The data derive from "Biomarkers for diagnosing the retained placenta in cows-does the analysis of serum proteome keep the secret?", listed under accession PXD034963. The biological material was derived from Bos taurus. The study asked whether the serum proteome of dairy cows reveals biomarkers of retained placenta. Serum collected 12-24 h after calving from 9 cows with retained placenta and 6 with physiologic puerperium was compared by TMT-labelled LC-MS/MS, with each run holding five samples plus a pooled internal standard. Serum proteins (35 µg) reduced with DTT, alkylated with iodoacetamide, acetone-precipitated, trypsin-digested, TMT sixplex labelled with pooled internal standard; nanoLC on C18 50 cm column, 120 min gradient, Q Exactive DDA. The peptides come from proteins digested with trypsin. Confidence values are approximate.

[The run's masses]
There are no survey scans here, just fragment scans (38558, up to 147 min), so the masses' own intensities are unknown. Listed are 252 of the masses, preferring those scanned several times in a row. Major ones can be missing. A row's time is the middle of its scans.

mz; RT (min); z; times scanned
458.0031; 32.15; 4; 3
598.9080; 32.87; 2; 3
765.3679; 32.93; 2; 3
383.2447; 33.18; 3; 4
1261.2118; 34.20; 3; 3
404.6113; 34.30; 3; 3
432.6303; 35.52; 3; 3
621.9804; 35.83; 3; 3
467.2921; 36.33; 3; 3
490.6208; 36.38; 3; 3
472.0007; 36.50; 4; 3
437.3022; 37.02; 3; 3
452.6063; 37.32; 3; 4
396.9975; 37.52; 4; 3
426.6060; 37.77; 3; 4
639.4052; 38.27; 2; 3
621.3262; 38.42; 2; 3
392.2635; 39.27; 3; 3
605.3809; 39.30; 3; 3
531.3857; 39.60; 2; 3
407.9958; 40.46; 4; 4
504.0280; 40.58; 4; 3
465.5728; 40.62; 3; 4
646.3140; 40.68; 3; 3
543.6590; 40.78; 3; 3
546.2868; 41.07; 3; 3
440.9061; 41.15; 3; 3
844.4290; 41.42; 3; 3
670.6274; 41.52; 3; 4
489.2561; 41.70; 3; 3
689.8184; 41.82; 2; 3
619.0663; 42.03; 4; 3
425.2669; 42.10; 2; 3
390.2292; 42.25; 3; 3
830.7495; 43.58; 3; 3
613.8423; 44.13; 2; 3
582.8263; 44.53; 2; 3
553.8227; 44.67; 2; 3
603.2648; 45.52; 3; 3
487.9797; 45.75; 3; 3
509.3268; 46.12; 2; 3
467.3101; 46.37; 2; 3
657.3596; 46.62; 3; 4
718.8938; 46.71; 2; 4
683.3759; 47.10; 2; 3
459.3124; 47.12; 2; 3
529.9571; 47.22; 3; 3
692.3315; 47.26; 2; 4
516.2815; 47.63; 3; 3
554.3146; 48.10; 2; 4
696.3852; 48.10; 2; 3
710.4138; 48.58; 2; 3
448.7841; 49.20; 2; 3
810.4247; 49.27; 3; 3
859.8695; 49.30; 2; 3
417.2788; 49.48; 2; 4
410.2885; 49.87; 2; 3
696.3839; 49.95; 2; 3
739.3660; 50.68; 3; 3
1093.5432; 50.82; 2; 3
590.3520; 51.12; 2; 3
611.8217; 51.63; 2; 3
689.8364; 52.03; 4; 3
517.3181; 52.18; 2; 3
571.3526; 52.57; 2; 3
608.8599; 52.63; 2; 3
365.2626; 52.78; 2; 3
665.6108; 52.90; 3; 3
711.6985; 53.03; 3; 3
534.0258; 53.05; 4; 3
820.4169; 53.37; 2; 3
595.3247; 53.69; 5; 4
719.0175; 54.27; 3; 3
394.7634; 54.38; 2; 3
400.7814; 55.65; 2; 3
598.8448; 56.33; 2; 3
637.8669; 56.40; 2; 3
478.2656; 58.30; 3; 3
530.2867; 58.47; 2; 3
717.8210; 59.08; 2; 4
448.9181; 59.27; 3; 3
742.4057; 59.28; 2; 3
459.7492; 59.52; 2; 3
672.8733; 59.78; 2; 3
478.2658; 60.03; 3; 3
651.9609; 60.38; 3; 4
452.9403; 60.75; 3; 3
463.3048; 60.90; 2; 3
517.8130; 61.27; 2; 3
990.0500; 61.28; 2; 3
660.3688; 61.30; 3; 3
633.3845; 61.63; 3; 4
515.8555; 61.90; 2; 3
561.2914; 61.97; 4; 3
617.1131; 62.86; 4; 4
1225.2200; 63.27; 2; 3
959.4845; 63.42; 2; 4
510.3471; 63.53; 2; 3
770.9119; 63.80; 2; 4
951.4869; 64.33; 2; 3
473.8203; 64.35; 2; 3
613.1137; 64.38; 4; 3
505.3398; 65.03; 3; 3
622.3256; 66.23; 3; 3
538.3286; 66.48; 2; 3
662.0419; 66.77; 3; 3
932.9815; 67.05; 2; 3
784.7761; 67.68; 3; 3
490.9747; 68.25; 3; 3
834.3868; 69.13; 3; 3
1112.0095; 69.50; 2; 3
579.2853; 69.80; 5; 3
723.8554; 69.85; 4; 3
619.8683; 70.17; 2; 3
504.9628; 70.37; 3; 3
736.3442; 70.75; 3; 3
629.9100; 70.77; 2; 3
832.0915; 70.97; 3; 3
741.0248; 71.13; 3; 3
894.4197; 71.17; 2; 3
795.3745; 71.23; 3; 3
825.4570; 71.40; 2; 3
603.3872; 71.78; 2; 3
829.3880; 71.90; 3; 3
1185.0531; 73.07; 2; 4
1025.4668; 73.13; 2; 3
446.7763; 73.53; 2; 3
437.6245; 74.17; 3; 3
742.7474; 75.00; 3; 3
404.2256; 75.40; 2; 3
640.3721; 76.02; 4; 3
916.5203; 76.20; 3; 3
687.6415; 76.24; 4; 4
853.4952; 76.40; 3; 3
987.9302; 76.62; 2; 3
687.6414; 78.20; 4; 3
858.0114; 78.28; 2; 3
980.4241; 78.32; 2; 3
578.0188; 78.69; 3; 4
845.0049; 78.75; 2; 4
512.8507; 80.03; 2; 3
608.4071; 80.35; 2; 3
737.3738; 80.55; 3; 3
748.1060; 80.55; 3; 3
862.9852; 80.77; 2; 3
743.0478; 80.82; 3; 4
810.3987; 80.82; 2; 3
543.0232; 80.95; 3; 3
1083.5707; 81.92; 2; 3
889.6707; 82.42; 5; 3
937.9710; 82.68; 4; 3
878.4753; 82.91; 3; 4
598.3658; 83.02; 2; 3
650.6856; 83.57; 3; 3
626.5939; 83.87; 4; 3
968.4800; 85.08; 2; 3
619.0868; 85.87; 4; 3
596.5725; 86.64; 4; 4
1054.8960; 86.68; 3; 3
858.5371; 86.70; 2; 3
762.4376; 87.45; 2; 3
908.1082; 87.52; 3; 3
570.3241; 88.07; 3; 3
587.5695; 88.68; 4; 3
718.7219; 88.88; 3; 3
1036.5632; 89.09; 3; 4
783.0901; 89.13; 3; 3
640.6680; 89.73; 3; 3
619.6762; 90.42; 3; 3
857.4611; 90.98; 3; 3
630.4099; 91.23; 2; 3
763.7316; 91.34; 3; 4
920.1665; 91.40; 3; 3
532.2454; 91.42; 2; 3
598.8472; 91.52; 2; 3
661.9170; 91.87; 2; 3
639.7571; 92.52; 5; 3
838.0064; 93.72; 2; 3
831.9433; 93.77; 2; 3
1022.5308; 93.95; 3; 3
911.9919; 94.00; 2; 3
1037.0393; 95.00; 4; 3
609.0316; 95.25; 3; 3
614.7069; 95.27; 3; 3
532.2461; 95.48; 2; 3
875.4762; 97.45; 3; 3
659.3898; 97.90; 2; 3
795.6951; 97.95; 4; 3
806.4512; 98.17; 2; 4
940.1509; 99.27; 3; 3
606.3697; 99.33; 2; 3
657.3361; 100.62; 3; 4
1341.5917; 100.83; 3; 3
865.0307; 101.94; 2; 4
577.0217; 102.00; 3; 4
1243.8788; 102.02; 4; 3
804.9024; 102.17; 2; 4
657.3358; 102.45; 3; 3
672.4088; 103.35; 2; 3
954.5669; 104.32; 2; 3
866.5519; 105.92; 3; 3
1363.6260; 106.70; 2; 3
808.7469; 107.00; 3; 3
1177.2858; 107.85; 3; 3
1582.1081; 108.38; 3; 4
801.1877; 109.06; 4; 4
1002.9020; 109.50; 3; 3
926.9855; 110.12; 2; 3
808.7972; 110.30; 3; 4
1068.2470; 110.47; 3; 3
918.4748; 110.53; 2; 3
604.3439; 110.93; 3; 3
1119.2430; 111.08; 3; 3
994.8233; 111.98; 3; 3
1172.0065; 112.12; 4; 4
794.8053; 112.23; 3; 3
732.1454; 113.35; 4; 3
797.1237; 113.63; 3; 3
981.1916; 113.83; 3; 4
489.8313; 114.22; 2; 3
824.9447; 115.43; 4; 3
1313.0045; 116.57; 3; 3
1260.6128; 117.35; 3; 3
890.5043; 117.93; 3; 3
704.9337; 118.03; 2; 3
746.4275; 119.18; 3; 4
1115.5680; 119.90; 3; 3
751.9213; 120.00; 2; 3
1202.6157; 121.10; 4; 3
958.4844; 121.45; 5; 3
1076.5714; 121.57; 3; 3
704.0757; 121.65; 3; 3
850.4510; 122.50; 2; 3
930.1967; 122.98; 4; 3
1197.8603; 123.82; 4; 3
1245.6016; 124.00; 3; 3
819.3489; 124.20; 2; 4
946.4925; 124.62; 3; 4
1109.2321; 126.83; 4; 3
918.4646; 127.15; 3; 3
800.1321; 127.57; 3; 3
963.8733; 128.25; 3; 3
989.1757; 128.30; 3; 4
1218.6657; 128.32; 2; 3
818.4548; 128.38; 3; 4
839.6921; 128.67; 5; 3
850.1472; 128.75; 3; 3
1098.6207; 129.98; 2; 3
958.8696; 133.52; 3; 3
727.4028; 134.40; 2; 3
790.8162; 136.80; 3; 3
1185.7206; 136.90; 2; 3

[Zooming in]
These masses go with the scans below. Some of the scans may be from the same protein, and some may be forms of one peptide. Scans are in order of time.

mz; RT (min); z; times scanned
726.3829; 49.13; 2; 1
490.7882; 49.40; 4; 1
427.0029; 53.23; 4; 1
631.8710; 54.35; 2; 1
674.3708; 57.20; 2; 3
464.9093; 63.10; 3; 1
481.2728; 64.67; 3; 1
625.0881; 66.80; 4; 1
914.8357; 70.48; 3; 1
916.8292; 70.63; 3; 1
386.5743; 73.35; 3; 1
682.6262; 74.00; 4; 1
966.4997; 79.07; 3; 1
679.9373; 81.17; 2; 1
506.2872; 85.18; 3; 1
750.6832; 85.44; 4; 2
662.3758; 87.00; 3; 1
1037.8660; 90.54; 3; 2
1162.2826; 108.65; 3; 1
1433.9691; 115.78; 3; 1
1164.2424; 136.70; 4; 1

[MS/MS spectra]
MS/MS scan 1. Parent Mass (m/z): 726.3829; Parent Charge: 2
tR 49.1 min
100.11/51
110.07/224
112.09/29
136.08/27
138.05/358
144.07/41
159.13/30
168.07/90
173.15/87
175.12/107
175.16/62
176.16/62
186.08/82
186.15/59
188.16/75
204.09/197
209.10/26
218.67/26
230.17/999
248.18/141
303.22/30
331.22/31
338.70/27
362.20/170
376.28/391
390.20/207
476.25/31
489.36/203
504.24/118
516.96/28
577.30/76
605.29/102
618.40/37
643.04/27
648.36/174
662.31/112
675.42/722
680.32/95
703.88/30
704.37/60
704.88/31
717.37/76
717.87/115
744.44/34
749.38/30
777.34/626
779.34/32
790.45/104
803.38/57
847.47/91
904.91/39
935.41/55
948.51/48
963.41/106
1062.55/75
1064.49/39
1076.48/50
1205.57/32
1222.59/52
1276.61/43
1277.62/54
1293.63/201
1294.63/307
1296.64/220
Explained peaks: 376.28 is y1, 489.36 is y2, 618.40 is y3, 675.42 is y4, 790.45 is y5, 847.47 is y6, 948.51 is y7, 1062.55 is y8, 390.20 is b1, 504.24 is b2, 605.29 is b3, 662.31 is b4, 777.34 is b5, 963.41 is b7, 1076.48 is b8, 362.20 is a1, 476.25 is a2, 577.30 is a3, 935.41 is a7, 717.37 is prec-H2O^2+, 717.87 is prec-NH3^2+, 230.17 is tag ion
Proposed sequence: [TMT6plex]-C[Carbamidomethyl]NTGN[Deamidated]GEIK[TMT6plex]
Confidence in the match: 99%
Source protein: Alpha-amylase (AMY2A, Q3MHH8)

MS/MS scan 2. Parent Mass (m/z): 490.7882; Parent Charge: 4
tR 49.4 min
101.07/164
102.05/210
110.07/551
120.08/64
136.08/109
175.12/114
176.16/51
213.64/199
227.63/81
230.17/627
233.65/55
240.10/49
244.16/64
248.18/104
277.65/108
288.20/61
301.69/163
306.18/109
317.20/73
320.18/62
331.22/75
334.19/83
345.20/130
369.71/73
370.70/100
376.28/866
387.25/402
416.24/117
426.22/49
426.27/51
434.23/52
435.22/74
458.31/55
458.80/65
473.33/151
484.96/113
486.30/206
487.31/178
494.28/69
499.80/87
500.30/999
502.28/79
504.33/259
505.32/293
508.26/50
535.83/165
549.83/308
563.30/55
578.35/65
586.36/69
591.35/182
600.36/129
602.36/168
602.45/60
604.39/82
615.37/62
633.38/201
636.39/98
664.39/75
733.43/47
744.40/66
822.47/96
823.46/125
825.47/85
Explained peaks: 376.28 is y1, 504.33 is y2, 633.38 is y3, 416.24 is b2, 387.25 is b3^2+, 500.30 is b5^2+, 549.83 is b6^2+, 600.36 is b7^2+, 664.39 is b8^2+, 487.31 is y2-NH3, 244.16 is y2-NH3^2+, 615.37 is y3-H2O, 744.40 is y4-NH3, 591.35 is b7-H2O^2+, 101.07 is imm Q, 102.05 is imm E, 230.17 is tag ion
Proposed sequence: [TMT6plex]-ADK[TMT6plex]PEVTQEQK[TMT6plex]
Confidence in the match: 98%
Source protein: Alpha-1-acid glycoprotein (ORM1, Q3SZR3)

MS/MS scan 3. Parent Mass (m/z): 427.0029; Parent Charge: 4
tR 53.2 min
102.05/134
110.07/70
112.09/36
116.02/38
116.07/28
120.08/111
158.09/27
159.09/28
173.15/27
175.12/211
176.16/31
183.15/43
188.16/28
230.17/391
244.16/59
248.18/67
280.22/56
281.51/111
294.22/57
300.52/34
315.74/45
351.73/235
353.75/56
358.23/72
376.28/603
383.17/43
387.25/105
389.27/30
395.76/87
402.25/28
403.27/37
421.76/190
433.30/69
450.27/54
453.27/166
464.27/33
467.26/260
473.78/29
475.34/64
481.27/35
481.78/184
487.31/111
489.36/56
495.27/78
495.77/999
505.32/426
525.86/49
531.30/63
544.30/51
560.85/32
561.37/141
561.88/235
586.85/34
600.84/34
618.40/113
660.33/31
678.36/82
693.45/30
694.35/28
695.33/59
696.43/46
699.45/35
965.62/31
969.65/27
Explained peaks: 376.28 is y1, 505.32 is y2, 618.40 is y3, 358.23 is y4^2+, 294.22 is b1^2+, 351.73 is b2^2+, 387.25 is b3^2+, 467.26 is b4^2+, 495.77 is b5^2+, 544.30 is b6^2+, 600.84 is b7^2+, 487.31 is y2-H2O, 244.16 is y2-H2O^2+, 102.05 is imm E, 230.17 is tag ion
Proposed sequence: [TMT6plex]-K[TMT6plex]DAC[Carbamidomethyl]GPLEK[TMT6plex]
Confidence in the match: 99%
Source protein: Alpha-1-acid glycoprotein (ORM1, Q3SZR3)

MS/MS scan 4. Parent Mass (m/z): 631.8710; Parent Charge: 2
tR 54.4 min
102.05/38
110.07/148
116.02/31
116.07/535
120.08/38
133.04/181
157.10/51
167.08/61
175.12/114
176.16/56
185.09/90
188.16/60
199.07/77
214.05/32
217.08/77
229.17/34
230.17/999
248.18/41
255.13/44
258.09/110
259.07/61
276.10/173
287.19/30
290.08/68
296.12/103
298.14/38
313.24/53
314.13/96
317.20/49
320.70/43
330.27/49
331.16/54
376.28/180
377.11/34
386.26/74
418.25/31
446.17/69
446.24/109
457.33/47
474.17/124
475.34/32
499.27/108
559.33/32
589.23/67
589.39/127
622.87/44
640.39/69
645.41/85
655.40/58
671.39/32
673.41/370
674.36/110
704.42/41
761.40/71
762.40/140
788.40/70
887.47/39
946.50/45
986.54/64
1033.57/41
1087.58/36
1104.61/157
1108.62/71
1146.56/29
Explained peaks: 376.28 is y1, 475.34 is y2, 589.39 is y3, 704.42 is y4, 317.20 is b1, 446.24 is b2, 559.33 is b3, 674.36 is b4, 788.40 is b5, 887.47 is b6, 457.33 is y2-H2O, 418.25 is a2, 622.87 is prec-H2O^2+, 102.05 is imm E, 230.17 is tag ion
Proposed sequence: [TMT6plex]-SEIDNVK[TMT6plex]
Confidence in the match: 90%
Source protein: Keratin, type II cytoskeletal 1 (KRT1, P04264, Homo sapiens) (or a close relative), a common contaminant

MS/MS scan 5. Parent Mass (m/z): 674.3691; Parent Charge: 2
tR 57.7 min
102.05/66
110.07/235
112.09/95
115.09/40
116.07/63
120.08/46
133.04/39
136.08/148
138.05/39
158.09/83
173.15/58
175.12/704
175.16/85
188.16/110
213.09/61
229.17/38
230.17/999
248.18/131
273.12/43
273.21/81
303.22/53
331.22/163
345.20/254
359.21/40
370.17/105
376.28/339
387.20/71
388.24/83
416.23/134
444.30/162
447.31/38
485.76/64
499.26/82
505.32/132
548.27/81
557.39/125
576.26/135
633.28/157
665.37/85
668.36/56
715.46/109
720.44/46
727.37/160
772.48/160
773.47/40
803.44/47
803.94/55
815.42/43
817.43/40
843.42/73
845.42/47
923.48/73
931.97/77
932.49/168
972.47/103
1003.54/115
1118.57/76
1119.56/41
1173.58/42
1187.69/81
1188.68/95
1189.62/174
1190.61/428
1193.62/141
Explained peaks: 376.28 is y1, 505.32 is y2, 715.46 is y4, 772.48 is y5, 1003.54 is y7, 345.20 is b1, 416.23 is b2, 576.26 is b3, 633.28 is b4, 843.42 is b6, 972.47 is b7, 388.24 is a2, 548.27 is a3, 665.37 is prec-H2O^2+, 102.05 is imm E, 133.04 is imm C(cam), 230.17 is tag ion
Proposed sequence: [TMT6plex]-DAC[Carbamidomethyl]GPLEK[TMT6plex]
Confidence in the match: 99%
Source protein: Alpha-1-acid glycoprotein (ORM1, Q3SZR3)

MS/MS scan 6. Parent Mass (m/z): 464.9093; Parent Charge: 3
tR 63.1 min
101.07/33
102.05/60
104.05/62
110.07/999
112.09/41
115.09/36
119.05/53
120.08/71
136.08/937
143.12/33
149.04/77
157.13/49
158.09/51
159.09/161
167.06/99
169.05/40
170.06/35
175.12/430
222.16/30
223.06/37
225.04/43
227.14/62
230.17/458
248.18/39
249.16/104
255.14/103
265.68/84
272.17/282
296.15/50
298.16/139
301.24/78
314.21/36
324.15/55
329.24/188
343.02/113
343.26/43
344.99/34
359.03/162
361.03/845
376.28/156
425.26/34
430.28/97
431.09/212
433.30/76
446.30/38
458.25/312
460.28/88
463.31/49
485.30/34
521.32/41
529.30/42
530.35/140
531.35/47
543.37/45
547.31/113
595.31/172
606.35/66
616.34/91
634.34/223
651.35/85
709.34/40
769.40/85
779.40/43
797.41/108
Explained peaks: 175.12 is y1, 272.17 is y2, 458.25 is y3, 595.31 is y4, 298.16 is y4^2+, 329.24 is b1, 460.28 is b2, 547.31 is b3, 634.34 is b4, 797.41 is b5, 158.09 is y1-NH3, 529.30 is b3-H2O, 616.34 is b4-H2O, 779.40 is b5-H2O, 301.24 is a1, 606.35 is a4, 296.15 is HW-CO internal, 324.15 is HW internal, 104.05 is imm M, 110.07 is imm H, 112.09 is imm R-NH3, 136.08 is imm Y, 159.09 is imm W, 230.17 is tag ion
Proposed sequence: [TMT6plex]-VMSSYHWPR via the M+1 peak
Confidence in the match: 99%
Source protein: Alpha-amylase (AMY2A, Q3MHH8)

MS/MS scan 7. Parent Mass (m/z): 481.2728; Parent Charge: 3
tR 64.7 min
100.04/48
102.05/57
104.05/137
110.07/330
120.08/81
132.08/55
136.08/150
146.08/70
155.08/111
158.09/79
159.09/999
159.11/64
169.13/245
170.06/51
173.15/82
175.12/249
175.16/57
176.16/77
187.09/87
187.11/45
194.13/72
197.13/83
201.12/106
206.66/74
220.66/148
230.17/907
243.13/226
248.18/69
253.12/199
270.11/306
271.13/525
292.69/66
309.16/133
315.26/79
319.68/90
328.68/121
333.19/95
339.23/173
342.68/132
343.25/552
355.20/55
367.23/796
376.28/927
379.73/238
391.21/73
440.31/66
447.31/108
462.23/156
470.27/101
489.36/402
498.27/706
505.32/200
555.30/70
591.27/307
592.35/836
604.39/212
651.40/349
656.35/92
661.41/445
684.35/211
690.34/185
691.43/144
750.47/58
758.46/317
Explained peaks: 376.28 is y1, 489.36 is y2, 604.39 is y3, 661.41 is y4, 758.46 is y5, 379.73 is y5^2+, 367.23 is b1, 498.27 is b2, 684.35 is b3, 342.68 is b3^2+, 391.21 is b4^2+, 339.23 is a1, 470.27 is a2, 656.35 is a3, 155.08 is PG internal, 270.11 is PGD internal, 104.05 is imm M, 110.07 is imm H, 159.09 is imm W, 230.17 is tag ion
Proposed sequence: [TMT6plex]-HMWPGDIK[TMT6plex]
Confidence in the match: 99%
Source protein: Alpha-amylase (AMY2A, Q3MHH8)
Apparently also in the isolation window: [TMT6plex]-LPPNVVEESAR [z=3] - 175.12 is y1, 333.19 is y3, 440.31 is b2, 462.23 is y4, 591.27 is y5, 651.40 is b4, 690.34 is y6, 750.47 is b5

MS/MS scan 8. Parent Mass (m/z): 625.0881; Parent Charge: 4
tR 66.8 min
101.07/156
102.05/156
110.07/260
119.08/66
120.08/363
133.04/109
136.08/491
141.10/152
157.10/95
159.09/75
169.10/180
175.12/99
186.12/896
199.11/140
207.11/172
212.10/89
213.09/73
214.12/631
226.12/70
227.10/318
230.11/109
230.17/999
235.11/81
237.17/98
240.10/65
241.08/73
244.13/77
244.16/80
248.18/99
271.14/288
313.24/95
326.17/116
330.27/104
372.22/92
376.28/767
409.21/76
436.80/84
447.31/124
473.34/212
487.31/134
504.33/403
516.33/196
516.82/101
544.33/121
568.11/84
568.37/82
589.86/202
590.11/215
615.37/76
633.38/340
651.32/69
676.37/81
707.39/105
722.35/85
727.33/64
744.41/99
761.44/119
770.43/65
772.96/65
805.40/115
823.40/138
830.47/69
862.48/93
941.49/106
Against scan 2, this peptide measures about 537.20 Da heavier. Recurring here: scan 2's y1, y2 and y3.
Explained peaks: 376.28 is y1, 504.33 is y2, 633.38 is y3, 761.44 is y4, 862.48 is y5, 772.96 is y9^2+, 830.47 is y10^2+, 214.12 is b2, 271.14 is b3, 487.31 is y2-NH3, 244.16 is y2-NH3^2+, 615.37 is y3-H2O, 744.41 is y4-NH3, 372.22 is y4-H2O^2+, 186.12 is a2, 157.10 is VG internal, 199.11 is PE-CO internal, 207.11 is SF-CO internal, 212.10 is TQ-H2O internal, 226.12 is GVS-H2O internal, 227.10 is PE internal, 230.11 is TQ internal, 235.11 is SF internal, 244.13 is GVS internal, 326.17 is PEV internal, 544.33 is ADK[TMT6plex] internal, 707.39 is YADK[TMT6plex] internal, 101.07 is imm Q, 102.05 is imm E, 120.08 is imm F, 136.08 is imm Y, 230.17 is tag ion
Proposed sequence: NVGVSFYADK[TMT6plex]PEVTQEQK[TMT6plex]
Confidence in the match: 99%
Source protein: Alpha-1-acid glycoprotein (ORM1, Q3SZR3)

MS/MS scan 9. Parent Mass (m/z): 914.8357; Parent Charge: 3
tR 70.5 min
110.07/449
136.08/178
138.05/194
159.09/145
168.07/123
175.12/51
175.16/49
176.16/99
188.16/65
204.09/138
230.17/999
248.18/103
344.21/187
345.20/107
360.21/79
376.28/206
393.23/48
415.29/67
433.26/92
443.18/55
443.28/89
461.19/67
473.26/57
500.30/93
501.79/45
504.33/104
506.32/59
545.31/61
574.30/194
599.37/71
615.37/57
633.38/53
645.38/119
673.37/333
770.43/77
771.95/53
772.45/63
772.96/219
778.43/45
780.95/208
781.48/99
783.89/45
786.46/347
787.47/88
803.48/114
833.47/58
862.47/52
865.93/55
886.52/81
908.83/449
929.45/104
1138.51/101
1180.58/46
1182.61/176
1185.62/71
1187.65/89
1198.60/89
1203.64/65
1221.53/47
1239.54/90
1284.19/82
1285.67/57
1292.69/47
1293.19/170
Relative to scan 8, this peptide measures about 245.16 Da heavier. The peaks in common include that scan's y1, y2, y3 and y5.
Explained peaks: 376.28 is y1, 504.33 is y2, 633.38 is y3, 862.47 is y5, 1203.64 is y8, 780.95 is y9^2+, 344.21 is b1, 443.28 is b2, 500.30 is b3, 599.37 is b4, 833.47 is b6, 1182.61 is b9, 770.43 is b10^2+, 615.37 is y3-H2O, 1185.62 is y8-H2O, 771.95 is y9-H2O^2+, 772.45 is y9-NH3^2+, 415.29 is a2, 908.83 is prec-H2O^3+, 136.08 is imm Y, 230.17 is tag ion
Proposed sequence: [TMT6plex]-NVGVSFYADK[TMT6plex]P[Oxidation]EVTQEQK[TMT6plex]
Confidence in the match: 70%
Source protein: Alpha-1-acid glycoprotein (ORM1, Q3SZR3), if the peptide is right

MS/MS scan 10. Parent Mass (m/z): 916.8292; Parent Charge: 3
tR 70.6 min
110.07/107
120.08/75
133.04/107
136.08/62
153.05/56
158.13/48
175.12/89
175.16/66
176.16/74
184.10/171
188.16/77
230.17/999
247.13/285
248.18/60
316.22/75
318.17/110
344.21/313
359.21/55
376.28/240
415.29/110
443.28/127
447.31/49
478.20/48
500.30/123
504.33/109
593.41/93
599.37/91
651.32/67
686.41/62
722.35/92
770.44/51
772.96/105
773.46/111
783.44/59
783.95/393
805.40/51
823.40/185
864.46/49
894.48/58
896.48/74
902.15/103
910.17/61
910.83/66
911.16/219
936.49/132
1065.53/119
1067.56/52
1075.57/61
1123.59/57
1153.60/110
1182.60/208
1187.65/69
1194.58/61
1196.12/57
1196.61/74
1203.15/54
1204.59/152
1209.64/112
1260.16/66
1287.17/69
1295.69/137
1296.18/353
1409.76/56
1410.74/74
Compared with scan 2, this peptide measures about 788.34 Da heavier. The peaks in common include scan 2's y1 and y2. Moved by the same mass, divided by the ion's charge: that scan's b5^2+ to 894.48 (b12^2+ here).
Explained peaks: 376.28 is y1, 504.33 is y2, 1209.64 is y8, 783.95 is y9^2+, 1075.57 is y14^2+, 1153.60 is y16^2+, 1203.15 is y17^2+, 344.21 is b1, 443.28 is b2, 500.30 is b3, 599.37 is b4, 686.41 is b5, 1067.56 is b8, 1182.60 is b9, 770.44 is b10^2+, 894.48 is b12^2+, 316.22 is a1, 415.29 is a2, 910.83 is prec-H2O^3+, 911.16 is prec-NH3^3+, 120.08 is imm F, 136.08 is imm Y, 230.17 is tag ion
Proposed sequence: [TMT6plex]-NVGVSFYADK[TMT6plex]PEVTQEQK[TMT6plex] with a sodium ion in place of a proton (+21.982 Da) (unlocalised)
Confidence in the match: 90%
Source protein: Alpha-1-acid glycoprotein (ORM1, Q3SZR3)

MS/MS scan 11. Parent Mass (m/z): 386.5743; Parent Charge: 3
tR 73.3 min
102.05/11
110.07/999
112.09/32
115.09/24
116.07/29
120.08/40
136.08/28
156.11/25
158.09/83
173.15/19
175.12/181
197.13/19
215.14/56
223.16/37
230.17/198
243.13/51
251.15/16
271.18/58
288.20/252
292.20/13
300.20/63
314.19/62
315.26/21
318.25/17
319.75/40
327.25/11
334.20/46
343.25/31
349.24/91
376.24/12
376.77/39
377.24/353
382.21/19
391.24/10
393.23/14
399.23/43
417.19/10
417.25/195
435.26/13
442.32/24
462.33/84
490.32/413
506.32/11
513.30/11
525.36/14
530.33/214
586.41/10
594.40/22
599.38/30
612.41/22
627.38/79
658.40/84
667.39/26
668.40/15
Explained peaks: 175.12 is y1, 288.20 is y2, 417.25 is y3, 530.33 is y4, 667.39 is y5, 334.20 is y5^2+, 377.24 is b1, 490.32 is b2, 627.38 is b3, 314.19 is b3^2+, 435.26 is b5^2+, 158.09 is y1-NH3, 271.18 is y2-NH3, 399.23 is y3-H2O, 513.30 is y4-NH3, 349.24 is a1, 462.33 is a2, 599.38 is a3, 215.14 is IE-CO internal, 223.16 is LH-CO internal, 243.13 is IE internal, 251.15 is LH internal, 102.05 is imm E, 110.07 is imm H, 112.09 is imm R-NH3, 120.08 is imm F, 230.17 is tag ion
Proposed sequence: [TMT6plex]-FLHIELR via the M+1 peak
Confidence in the match: 99%
Source protein: Multifunctional fusion protein (PPBP, F1MD83)

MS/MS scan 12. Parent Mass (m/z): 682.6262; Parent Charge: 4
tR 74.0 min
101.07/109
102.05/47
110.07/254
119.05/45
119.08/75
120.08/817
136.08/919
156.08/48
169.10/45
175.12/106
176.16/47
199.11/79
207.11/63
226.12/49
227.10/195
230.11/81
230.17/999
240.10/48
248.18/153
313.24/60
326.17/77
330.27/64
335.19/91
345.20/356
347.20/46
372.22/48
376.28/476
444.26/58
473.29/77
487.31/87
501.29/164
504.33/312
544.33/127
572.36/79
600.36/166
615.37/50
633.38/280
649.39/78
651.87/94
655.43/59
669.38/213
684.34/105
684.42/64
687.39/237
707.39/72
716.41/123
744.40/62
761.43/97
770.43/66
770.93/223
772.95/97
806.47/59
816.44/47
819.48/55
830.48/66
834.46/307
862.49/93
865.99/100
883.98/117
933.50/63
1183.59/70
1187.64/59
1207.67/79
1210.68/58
Relative to scan 8, this peptide measures about 230.15 Da heavier. The peaks in common include that scan's y1, y2, y3, y4, y5, y9^2+ and y10^2+. Shifted by that mass: scan 8's b2 to 444.26, b3 to 501.29.
Explained peaks: 376.28 is y1, 504.33 is y2, 633.38 is y3, 761.43 is y4, 862.49 is y5, 1187.64 is y8, 772.95 is y9^2+, 830.48 is y10^2+, 865.99 is y11^2+, 345.20 is b1, 444.26 is b2, 501.29 is b3, 600.36 is b4, 687.39 is b5, 834.46 is b6, 1183.59 is b9, 770.93 is b10^2+, 883.98 is b12^2+, 933.50 is b13^2+, 487.31 is y2-NH3, 615.37 is y3-H2O, 744.40 is y4-NH3, 372.22 is y4-H2O^2+, 669.38 is b5-H2O, 816.44 is b6-H2O, 473.29 is a3, 572.36 is a4, 199.11 is PE-CO internal, 227.10 is PE internal, 230.11 is TQ internal, 326.17 is PEV internal, 544.33 is ADK[TMT6plex] internal, 707.39 is YADK[TMT6plex] internal, 101.07 is imm Q, 102.05 is imm E, 120.08 is imm F, 136.08 is imm Y, 230.17 is tag ion
Proposed sequence: [TMT6plex]-N[Deamidated]VGVSFYADK[TMT6plex]PEVTQEQK[TMT6plex]
Confidence in the match: 99%
Source protein: Alpha-1-acid glycoprotein (ORM1, Q3SZR3)

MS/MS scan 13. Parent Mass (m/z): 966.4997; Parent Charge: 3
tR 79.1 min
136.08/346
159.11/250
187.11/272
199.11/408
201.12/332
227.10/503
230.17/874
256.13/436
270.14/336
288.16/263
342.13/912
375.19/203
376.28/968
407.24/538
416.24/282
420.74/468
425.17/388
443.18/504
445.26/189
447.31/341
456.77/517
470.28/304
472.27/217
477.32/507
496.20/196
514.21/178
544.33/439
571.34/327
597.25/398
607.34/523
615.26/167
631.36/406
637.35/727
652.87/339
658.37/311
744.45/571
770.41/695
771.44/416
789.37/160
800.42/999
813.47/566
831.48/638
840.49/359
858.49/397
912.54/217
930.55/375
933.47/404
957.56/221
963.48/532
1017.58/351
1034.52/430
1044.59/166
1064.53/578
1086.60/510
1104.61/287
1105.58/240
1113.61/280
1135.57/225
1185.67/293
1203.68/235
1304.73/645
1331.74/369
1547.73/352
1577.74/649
Explained peaks: 376.28 is y1, 447.31 is y2, 607.34 is y3, 770.41 is y4, 933.47 is y5, 1034.52 is y6, 1135.57 is y7, 445.26 is b2, 544.33 is b3, 631.36 is b4, 744.45 is b5, 831.48 is b6, 930.55 is b7, 1017.58 is b8, 1104.61 is b9, 1203.68 is b10, 1304.73 is b11, 813.47 is b6-H2O, 912.54 is b7-H2O, 1086.60 is b9-H2O, 1185.67 is b10-H2O, 270.14 is SLS-H2O internal, 288.16 is SLS internal, 375.19 is SSVT internal, 136.08 is imm Y, 230.17 is tag ion
Proposed sequence: [TMT6plex]-SQVSLSVSSVTLEDTTTYYC[Carbamidomethyl]AK[TMT6plex]
Confidence in the match: 75%

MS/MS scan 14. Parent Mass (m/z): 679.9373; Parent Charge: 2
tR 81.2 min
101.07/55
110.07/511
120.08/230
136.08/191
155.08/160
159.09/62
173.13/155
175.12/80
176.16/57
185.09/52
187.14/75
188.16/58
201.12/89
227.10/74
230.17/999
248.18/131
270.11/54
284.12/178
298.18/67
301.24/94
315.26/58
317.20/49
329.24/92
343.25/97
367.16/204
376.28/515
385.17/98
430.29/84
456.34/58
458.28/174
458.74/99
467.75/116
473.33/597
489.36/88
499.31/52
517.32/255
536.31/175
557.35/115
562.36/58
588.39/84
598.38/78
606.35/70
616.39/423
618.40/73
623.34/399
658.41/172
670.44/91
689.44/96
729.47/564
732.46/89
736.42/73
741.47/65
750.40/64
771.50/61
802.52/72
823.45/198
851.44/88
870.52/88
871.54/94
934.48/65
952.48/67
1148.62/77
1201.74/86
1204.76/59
Explained peaks: 376.28 is y1, 489.36 is y2, 618.40 is y3, 689.44 is y4, 802.52 is y5, 329.24 is b1, 458.28 is b2, 557.35 is b3, 670.44 is b4, 741.47 is b5, 870.52 is b6, 301.24 is a1, 430.29 is a2, 230.17 is tag ion
Proposed sequence: [TMT6plex]-VEVIAELK[TMT6plex]
Confidence in the match: 99%
Source protein: Multifunctional fusion protein (PPBP, F1MD83)

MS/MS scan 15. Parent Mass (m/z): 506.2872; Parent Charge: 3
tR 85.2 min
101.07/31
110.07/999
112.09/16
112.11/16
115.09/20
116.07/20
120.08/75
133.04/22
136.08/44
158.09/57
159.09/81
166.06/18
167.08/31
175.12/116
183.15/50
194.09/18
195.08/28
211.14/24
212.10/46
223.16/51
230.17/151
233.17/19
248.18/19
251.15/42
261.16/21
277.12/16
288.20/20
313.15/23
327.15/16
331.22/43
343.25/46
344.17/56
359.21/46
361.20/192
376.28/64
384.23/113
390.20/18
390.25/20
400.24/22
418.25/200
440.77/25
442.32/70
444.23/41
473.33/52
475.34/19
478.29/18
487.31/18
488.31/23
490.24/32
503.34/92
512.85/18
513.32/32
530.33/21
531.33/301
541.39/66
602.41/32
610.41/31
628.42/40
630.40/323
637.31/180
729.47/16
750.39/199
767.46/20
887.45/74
Explained peaks: 175.12 is y1, 361.20 is y2, 490.24 is y3, 637.31 is y4, 750.39 is y5, 887.45 is y6, 444.23 is y6^2+, 331.22 is b1, 418.25 is b2, 531.33 is b3, 630.40 is b4, 767.46 is b5, 384.23 is b5^2+, 440.77 is b6^2+, 158.09 is y1-NH3, 344.17 is y2-NH3, 400.24 is b2-H2O, 513.32 is b3-H2O, 390.25 is a2, 503.34 is a3, 602.41 is a4, 223.16 is HL-CO internal, 233.17 is LF-CO internal, 251.15 is HL internal, 261.16 is LF internal, 277.12 is FE internal, 390.20 is LFE internal, 110.07 is imm H, 112.09 is imm R-NH3, 120.08 is imm F, 159.09 is imm W, 230.17 is tag ion
Proposed sequence: [TMT6plex]-TSIVHLFEWR
Confidence in the match: 99%
Source protein: Alpha-amylase (AMY2A, Q3MHH8)

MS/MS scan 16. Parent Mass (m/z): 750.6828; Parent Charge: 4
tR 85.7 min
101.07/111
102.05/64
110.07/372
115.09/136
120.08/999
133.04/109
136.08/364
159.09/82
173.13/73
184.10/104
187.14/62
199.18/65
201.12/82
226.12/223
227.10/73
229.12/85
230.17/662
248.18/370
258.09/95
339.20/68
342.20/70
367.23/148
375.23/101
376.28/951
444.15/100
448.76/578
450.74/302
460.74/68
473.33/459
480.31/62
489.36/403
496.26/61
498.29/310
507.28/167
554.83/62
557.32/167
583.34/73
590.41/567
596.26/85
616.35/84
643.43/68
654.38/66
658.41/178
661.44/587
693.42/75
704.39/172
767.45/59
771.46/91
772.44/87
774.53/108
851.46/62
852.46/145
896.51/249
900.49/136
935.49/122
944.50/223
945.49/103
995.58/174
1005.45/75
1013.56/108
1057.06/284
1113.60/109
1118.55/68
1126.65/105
Explained peaks: 376.28 is y1, 489.36 is y2, 590.41 is y3, 661.44 is y4, 774.53 is y5, 367.23 is b1, 480.31 is b2, 654.38 is b4, 767.45 is b5, 896.51 is b6, 448.76 is b6^2+, 995.58 is b7, 498.29 is b7^2+, 554.83 is b8^2+, 583.34 is b9^2+, 772.44 is b13^2+, 852.46 is b14^2+, 944.50 is b16^2+, 1057.06 is b18^2+, 1113.60 is b19^2+, 643.43 is y4-H2O, 375.23 is b5-H2O^2+, 935.49 is b16-H2O^2+, 173.13 is IS-CO internal, 201.12 is IS internal, 226.12 is PQ internal, 229.12 is EV internal, 258.09 is C[Carbamidomethyl]P internal, 342.20 is LEV internal, 101.07 is imm Q, 102.05 is imm E, 110.07 is imm H, 133.04 is imm C(cam), 230.17 is tag ion
Proposed sequence: [TMT6plex]-HISSLEVIGAGLHC[Carbamidomethyl]PSPQLIATLK[TMT6plex]
Confidence in the match: 99%
Source protein: Multifunctional fusion protein (PPBP, F1MD83)

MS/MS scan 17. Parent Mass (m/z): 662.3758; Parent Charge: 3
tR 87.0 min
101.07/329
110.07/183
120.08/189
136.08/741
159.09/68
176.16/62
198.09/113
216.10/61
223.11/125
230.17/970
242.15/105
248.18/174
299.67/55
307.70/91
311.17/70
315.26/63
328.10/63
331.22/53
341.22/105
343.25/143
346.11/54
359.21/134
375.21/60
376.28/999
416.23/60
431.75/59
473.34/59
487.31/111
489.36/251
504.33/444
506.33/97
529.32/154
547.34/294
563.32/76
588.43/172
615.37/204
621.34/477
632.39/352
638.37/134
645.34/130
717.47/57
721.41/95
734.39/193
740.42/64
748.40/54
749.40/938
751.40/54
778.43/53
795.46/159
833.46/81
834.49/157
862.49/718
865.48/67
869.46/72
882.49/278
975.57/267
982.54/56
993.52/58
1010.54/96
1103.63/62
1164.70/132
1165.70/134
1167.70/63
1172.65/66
Explained peaks: 376.28 is y1, 504.33 is y2, 632.39 is y3, 795.46 is y4, 882.49 is y5, 1010.54 is y6, 343.25 is b1, 621.34 is b3, 749.40 is b4, 862.49 is b5, 975.57 is b6, 1103.63 is b7, 487.31 is y2-NH3, 615.37 is y3-NH3, 778.43 is y4-NH3, 993.52 is y6-NH3, 1172.65 is b8-H2O, 315.26 is a1, 721.41 is a4, 834.49 is a5, 198.09 is QS-H2O internal, 216.10 is QS internal, 242.15 is QL internal, 101.07 is imm Q, 136.08 is imm Y, 230.17 is tag ion
Proposed sequence: [TMT6plex]-LYDQLLQSYQQK[TMT6plex]
Confidence in the match: 99%
Source protein: Clusterin (CLU, P17697)

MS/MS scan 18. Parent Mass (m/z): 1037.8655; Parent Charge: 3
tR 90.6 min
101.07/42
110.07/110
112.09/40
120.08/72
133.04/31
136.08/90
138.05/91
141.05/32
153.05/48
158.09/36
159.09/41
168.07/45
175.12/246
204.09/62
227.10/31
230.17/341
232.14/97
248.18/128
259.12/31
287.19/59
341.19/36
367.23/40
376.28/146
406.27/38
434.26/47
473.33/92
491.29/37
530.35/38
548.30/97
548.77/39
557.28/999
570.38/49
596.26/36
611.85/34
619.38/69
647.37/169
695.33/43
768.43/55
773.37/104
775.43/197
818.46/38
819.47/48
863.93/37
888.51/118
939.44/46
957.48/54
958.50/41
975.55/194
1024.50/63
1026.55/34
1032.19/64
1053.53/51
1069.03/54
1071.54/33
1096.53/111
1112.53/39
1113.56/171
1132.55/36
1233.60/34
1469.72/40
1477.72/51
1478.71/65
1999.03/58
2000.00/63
Explained peaks: 175.12 is y1, 773.37 is y5, 1113.56 is y8, 557.28 is y8^2+, 863.93 is y14^2+, 1069.03 is y18^2+, 1112.53 is y19^2+, 287.19 is b1, 434.26 is b2, 491.29 is b3, 548.30 is b4, 647.37 is b5, 775.43 is b6, 888.51 is b7, 975.55 is b8, 1999.03 is b18, 158.09 is y1-NH3, 1096.53 is y8-NH3, 548.77 is y8-NH3^2+, 406.27 is a2, 619.38 is a5, 1032.19 is prec-NH3^3+, 341.19 is PSR internal, 101.07 is imm Q, 112.09 is imm R-NH3, 120.08 is imm F, 159.09 is imm W, 230.17 is tag ion
Proposed sequence: [TMT6plex]-GFGGVQISPPSENAVITDPSRPWWER
Confidence in the match: 90%
Source protein: Alpha-amylase (AMY2A, Q3MHH8)

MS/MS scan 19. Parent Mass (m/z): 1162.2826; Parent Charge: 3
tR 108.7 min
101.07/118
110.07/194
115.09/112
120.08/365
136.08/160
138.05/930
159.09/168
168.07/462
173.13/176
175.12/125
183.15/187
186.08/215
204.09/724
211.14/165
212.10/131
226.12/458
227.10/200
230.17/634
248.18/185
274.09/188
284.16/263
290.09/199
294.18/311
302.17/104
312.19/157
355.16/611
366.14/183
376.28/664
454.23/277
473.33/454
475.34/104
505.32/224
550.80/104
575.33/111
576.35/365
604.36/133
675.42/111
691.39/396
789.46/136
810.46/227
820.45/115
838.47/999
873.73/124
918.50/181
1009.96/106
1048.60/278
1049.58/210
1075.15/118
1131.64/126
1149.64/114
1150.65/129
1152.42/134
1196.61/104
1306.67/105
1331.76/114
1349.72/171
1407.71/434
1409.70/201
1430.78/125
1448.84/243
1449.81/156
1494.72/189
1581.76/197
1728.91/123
Explained peaks: 376.28 is y1, 505.32 is y2, 576.35 is y3, 675.42 is y4, 789.46 is y5, 918.50 is y6, 1196.61 is y8, 1407.71 is y10, 1494.72 is y11, 1581.76 is y12, 604.36 is b3, 691.39 is b4, 838.47 is b5, 1048.60 is b7, 1149.64 is b8, 1448.84 is b11, 820.45 is b5-H2O, 1131.64 is b8-H2O, 1331.76 is b10-H2O, 810.46 is a5, 284.16 is TVT-H2O internal, 294.18 is PIT-H2O internal, 302.17 is TVT internal, 312.19 is PIT internal, 355.16 is PQE internal, 454.23 is VPQE internal, 101.07 is imm Q, 120.08 is imm F, 230.17 is tag ion, 1150.65 is b8 isotope
Proposed sequence: [TMT6plex]-LFNSFPITVTVPQEVSSPNFMENVAEK[TMT6plex] via the M+2 peak
Confidence in the match: 98%
Source protein: Clusterin (CLU, P17697)

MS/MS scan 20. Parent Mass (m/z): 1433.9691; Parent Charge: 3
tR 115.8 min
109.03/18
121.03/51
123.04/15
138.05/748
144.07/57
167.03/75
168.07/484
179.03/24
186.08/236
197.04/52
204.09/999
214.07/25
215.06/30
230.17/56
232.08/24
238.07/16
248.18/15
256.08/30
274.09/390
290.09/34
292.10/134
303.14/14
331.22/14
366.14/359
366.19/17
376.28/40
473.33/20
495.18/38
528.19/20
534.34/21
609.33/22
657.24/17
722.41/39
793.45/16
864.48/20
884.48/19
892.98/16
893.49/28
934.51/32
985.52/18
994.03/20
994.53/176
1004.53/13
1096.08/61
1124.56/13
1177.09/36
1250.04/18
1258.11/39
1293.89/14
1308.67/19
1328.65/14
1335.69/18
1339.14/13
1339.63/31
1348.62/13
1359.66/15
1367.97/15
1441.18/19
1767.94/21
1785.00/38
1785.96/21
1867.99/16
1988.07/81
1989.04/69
Explained peaks: 376.28 is y1, 534.34 is y3, 331.22 is b1, 609.33 is b3, 722.41 is b4, 793.45 is b5, 864.48 is b6, 1308.67 is b10, 138.05 is HexNAc fragment, 144.07 is HexNAc fragment, 168.07 is HexNAc-2H2O, 186.08 is HexNAc-H2O, 204.09 is HexNAc, 366.14 is HexHexNAc, 528.19 is Hex2HexNAc, 994.53 is Y1^2+, 1096.08 is Y2^2+, 1177.09 is Y3^2+, 1258.11 is Y4^2+, 1339.14 is Y5^2+, 1988.07 is Y1, 230.17 is tag ion, 1339.63 is Y5^2+ isotope
Proposed sequence: [TMT6plex]-TFMLAASWNGTK[TMT6plex] carrying about 2515 Da of N-glycan of unsettled composition
Confidence in the match: 90%
Source protein: Alpha-1-acid glycoprotein (ORM1, Q3SZR3)

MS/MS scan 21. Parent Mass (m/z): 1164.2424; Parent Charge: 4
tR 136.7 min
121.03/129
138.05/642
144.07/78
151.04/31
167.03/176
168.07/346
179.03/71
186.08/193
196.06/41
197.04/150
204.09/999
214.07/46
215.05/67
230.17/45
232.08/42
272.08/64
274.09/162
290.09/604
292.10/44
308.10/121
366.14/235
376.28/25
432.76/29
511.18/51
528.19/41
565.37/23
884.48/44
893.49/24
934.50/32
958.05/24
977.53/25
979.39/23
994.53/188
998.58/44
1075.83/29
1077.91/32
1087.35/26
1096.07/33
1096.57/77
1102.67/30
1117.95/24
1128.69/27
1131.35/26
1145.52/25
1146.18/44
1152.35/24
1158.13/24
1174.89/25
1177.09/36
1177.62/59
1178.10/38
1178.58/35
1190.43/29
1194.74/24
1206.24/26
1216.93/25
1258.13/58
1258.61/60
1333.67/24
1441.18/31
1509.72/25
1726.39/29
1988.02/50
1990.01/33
Explained peaks: no assignments
Proposed sequence: not identified

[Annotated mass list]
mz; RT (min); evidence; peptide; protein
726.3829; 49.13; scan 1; [TMT6plex]-C[Carbamidomethyl]NTGN[Deamidated]GEIK[TMT6plex]; AMY2A
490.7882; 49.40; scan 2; [TMT6plex]-ADK[TMT6plex]PEVTQEQK[TMT6plex]; ORM1
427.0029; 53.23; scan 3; [TMT6plex]-K[TMT6plex]DAC[Carbamidomethyl]GPLEK[TMT6plex]; ORM1
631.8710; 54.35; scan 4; [TMT6plex]-SEIDNVK[TMT6plex]; KRT1 of Homo sapiens (or a close relative), a contaminant
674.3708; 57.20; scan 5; [TMT6plex]-DAC[Carbamidomethyl]GPLEK[TMT6plex]; ORM1
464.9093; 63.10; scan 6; [TMT6plex]-VMSSYHWPR via the M+1 peak; AMY2A
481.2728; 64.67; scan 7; [TMT6plex]-HMWPGDIK[TMT6plex]; AMY2A
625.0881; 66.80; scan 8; NVGVSFYADK[TMT6plex]PEVTQEQK[TMT6plex]; ORM1
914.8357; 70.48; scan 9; [TMT6plex]-NVGVSFYADK[TMT6plex]P[Oxidation]EVTQEQK[TMT6plex] (uncertain); ORM1, if the peptide is right
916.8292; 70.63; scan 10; [TMT6plex]-NVGVSFYADK[TMT6plex]PEVTQEQK[TMT6plex] plus a sodium ion in place of a proton (+21.982 Da), site not determined; ORM1
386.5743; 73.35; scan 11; [TMT6plex]-FLHIELR via the M+1 peak; PPBP
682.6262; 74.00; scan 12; [TMT6plex]-N[Deamidated]VGVSFYADK[TMT6plex]PEVTQEQK[TMT6plex]; ORM1
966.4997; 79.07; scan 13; [TMT6plex]-SQVSLSVSSVTLEDTTTYYC[Carbamidomethyl]AK[TMT6plex] (uncertain); -
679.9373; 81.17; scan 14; [TMT6plex]-VEVIAELK[TMT6plex]; PPBP
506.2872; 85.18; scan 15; [TMT6plex]-TSIVHLFEWR; AMY2A
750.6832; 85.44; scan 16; [TMT6plex]-HISSLEVIGAGLHC[Carbamidomethyl]PSPQLIATLK[TMT6plex]; PPBP
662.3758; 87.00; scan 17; [TMT6plex]-LYDQLLQSYQQK[TMT6plex]; CLU
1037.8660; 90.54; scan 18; [TMT6plex]-GFGGVQISPPSENAVITDPSRPWWER; AMY2A
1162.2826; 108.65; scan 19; [TMT6plex]-LFNSFPITVTVPQEVSSPNFMENVAEK[TMT6plex] via the M+2 peak; CLU
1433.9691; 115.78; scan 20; [TMT6plex]-TFMLAASWNGTK[TMT6plex] plus an N-glycan near 2515 Da; its composition is open; ORM1
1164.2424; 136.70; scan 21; unassigned; -

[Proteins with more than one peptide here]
- Scans 1, 6, 7, 15 and 18: 5 peptides of Alpha-amylase (AMY2A, Q3MHH8). These scans cover residues 26-35, 51-76, 156-164, 216-223 and 353-361 of its 511 residues.
- Scans 2, 3, 5, 8, 10, 12 and 20: 5 peptides of Alpha-1-acid glycoprotein (ORM1, Q3SZR3). These scans cover residues 128-157 and 181-189 of its 202 residues. Scan 9 may belong here too.
- Scans 11, 14 and 16: 3 peptides of Multifunctional fusion protein (PPBP, F1MD83). These scans cover residues 47-53, 83-90 and 248-271 of its 295 residues.
- Scans 17 and 19: 2 peptides of Clusterin (CLU, P17697). These scans cover residues 332-343 and 401-427 of its 439 residues.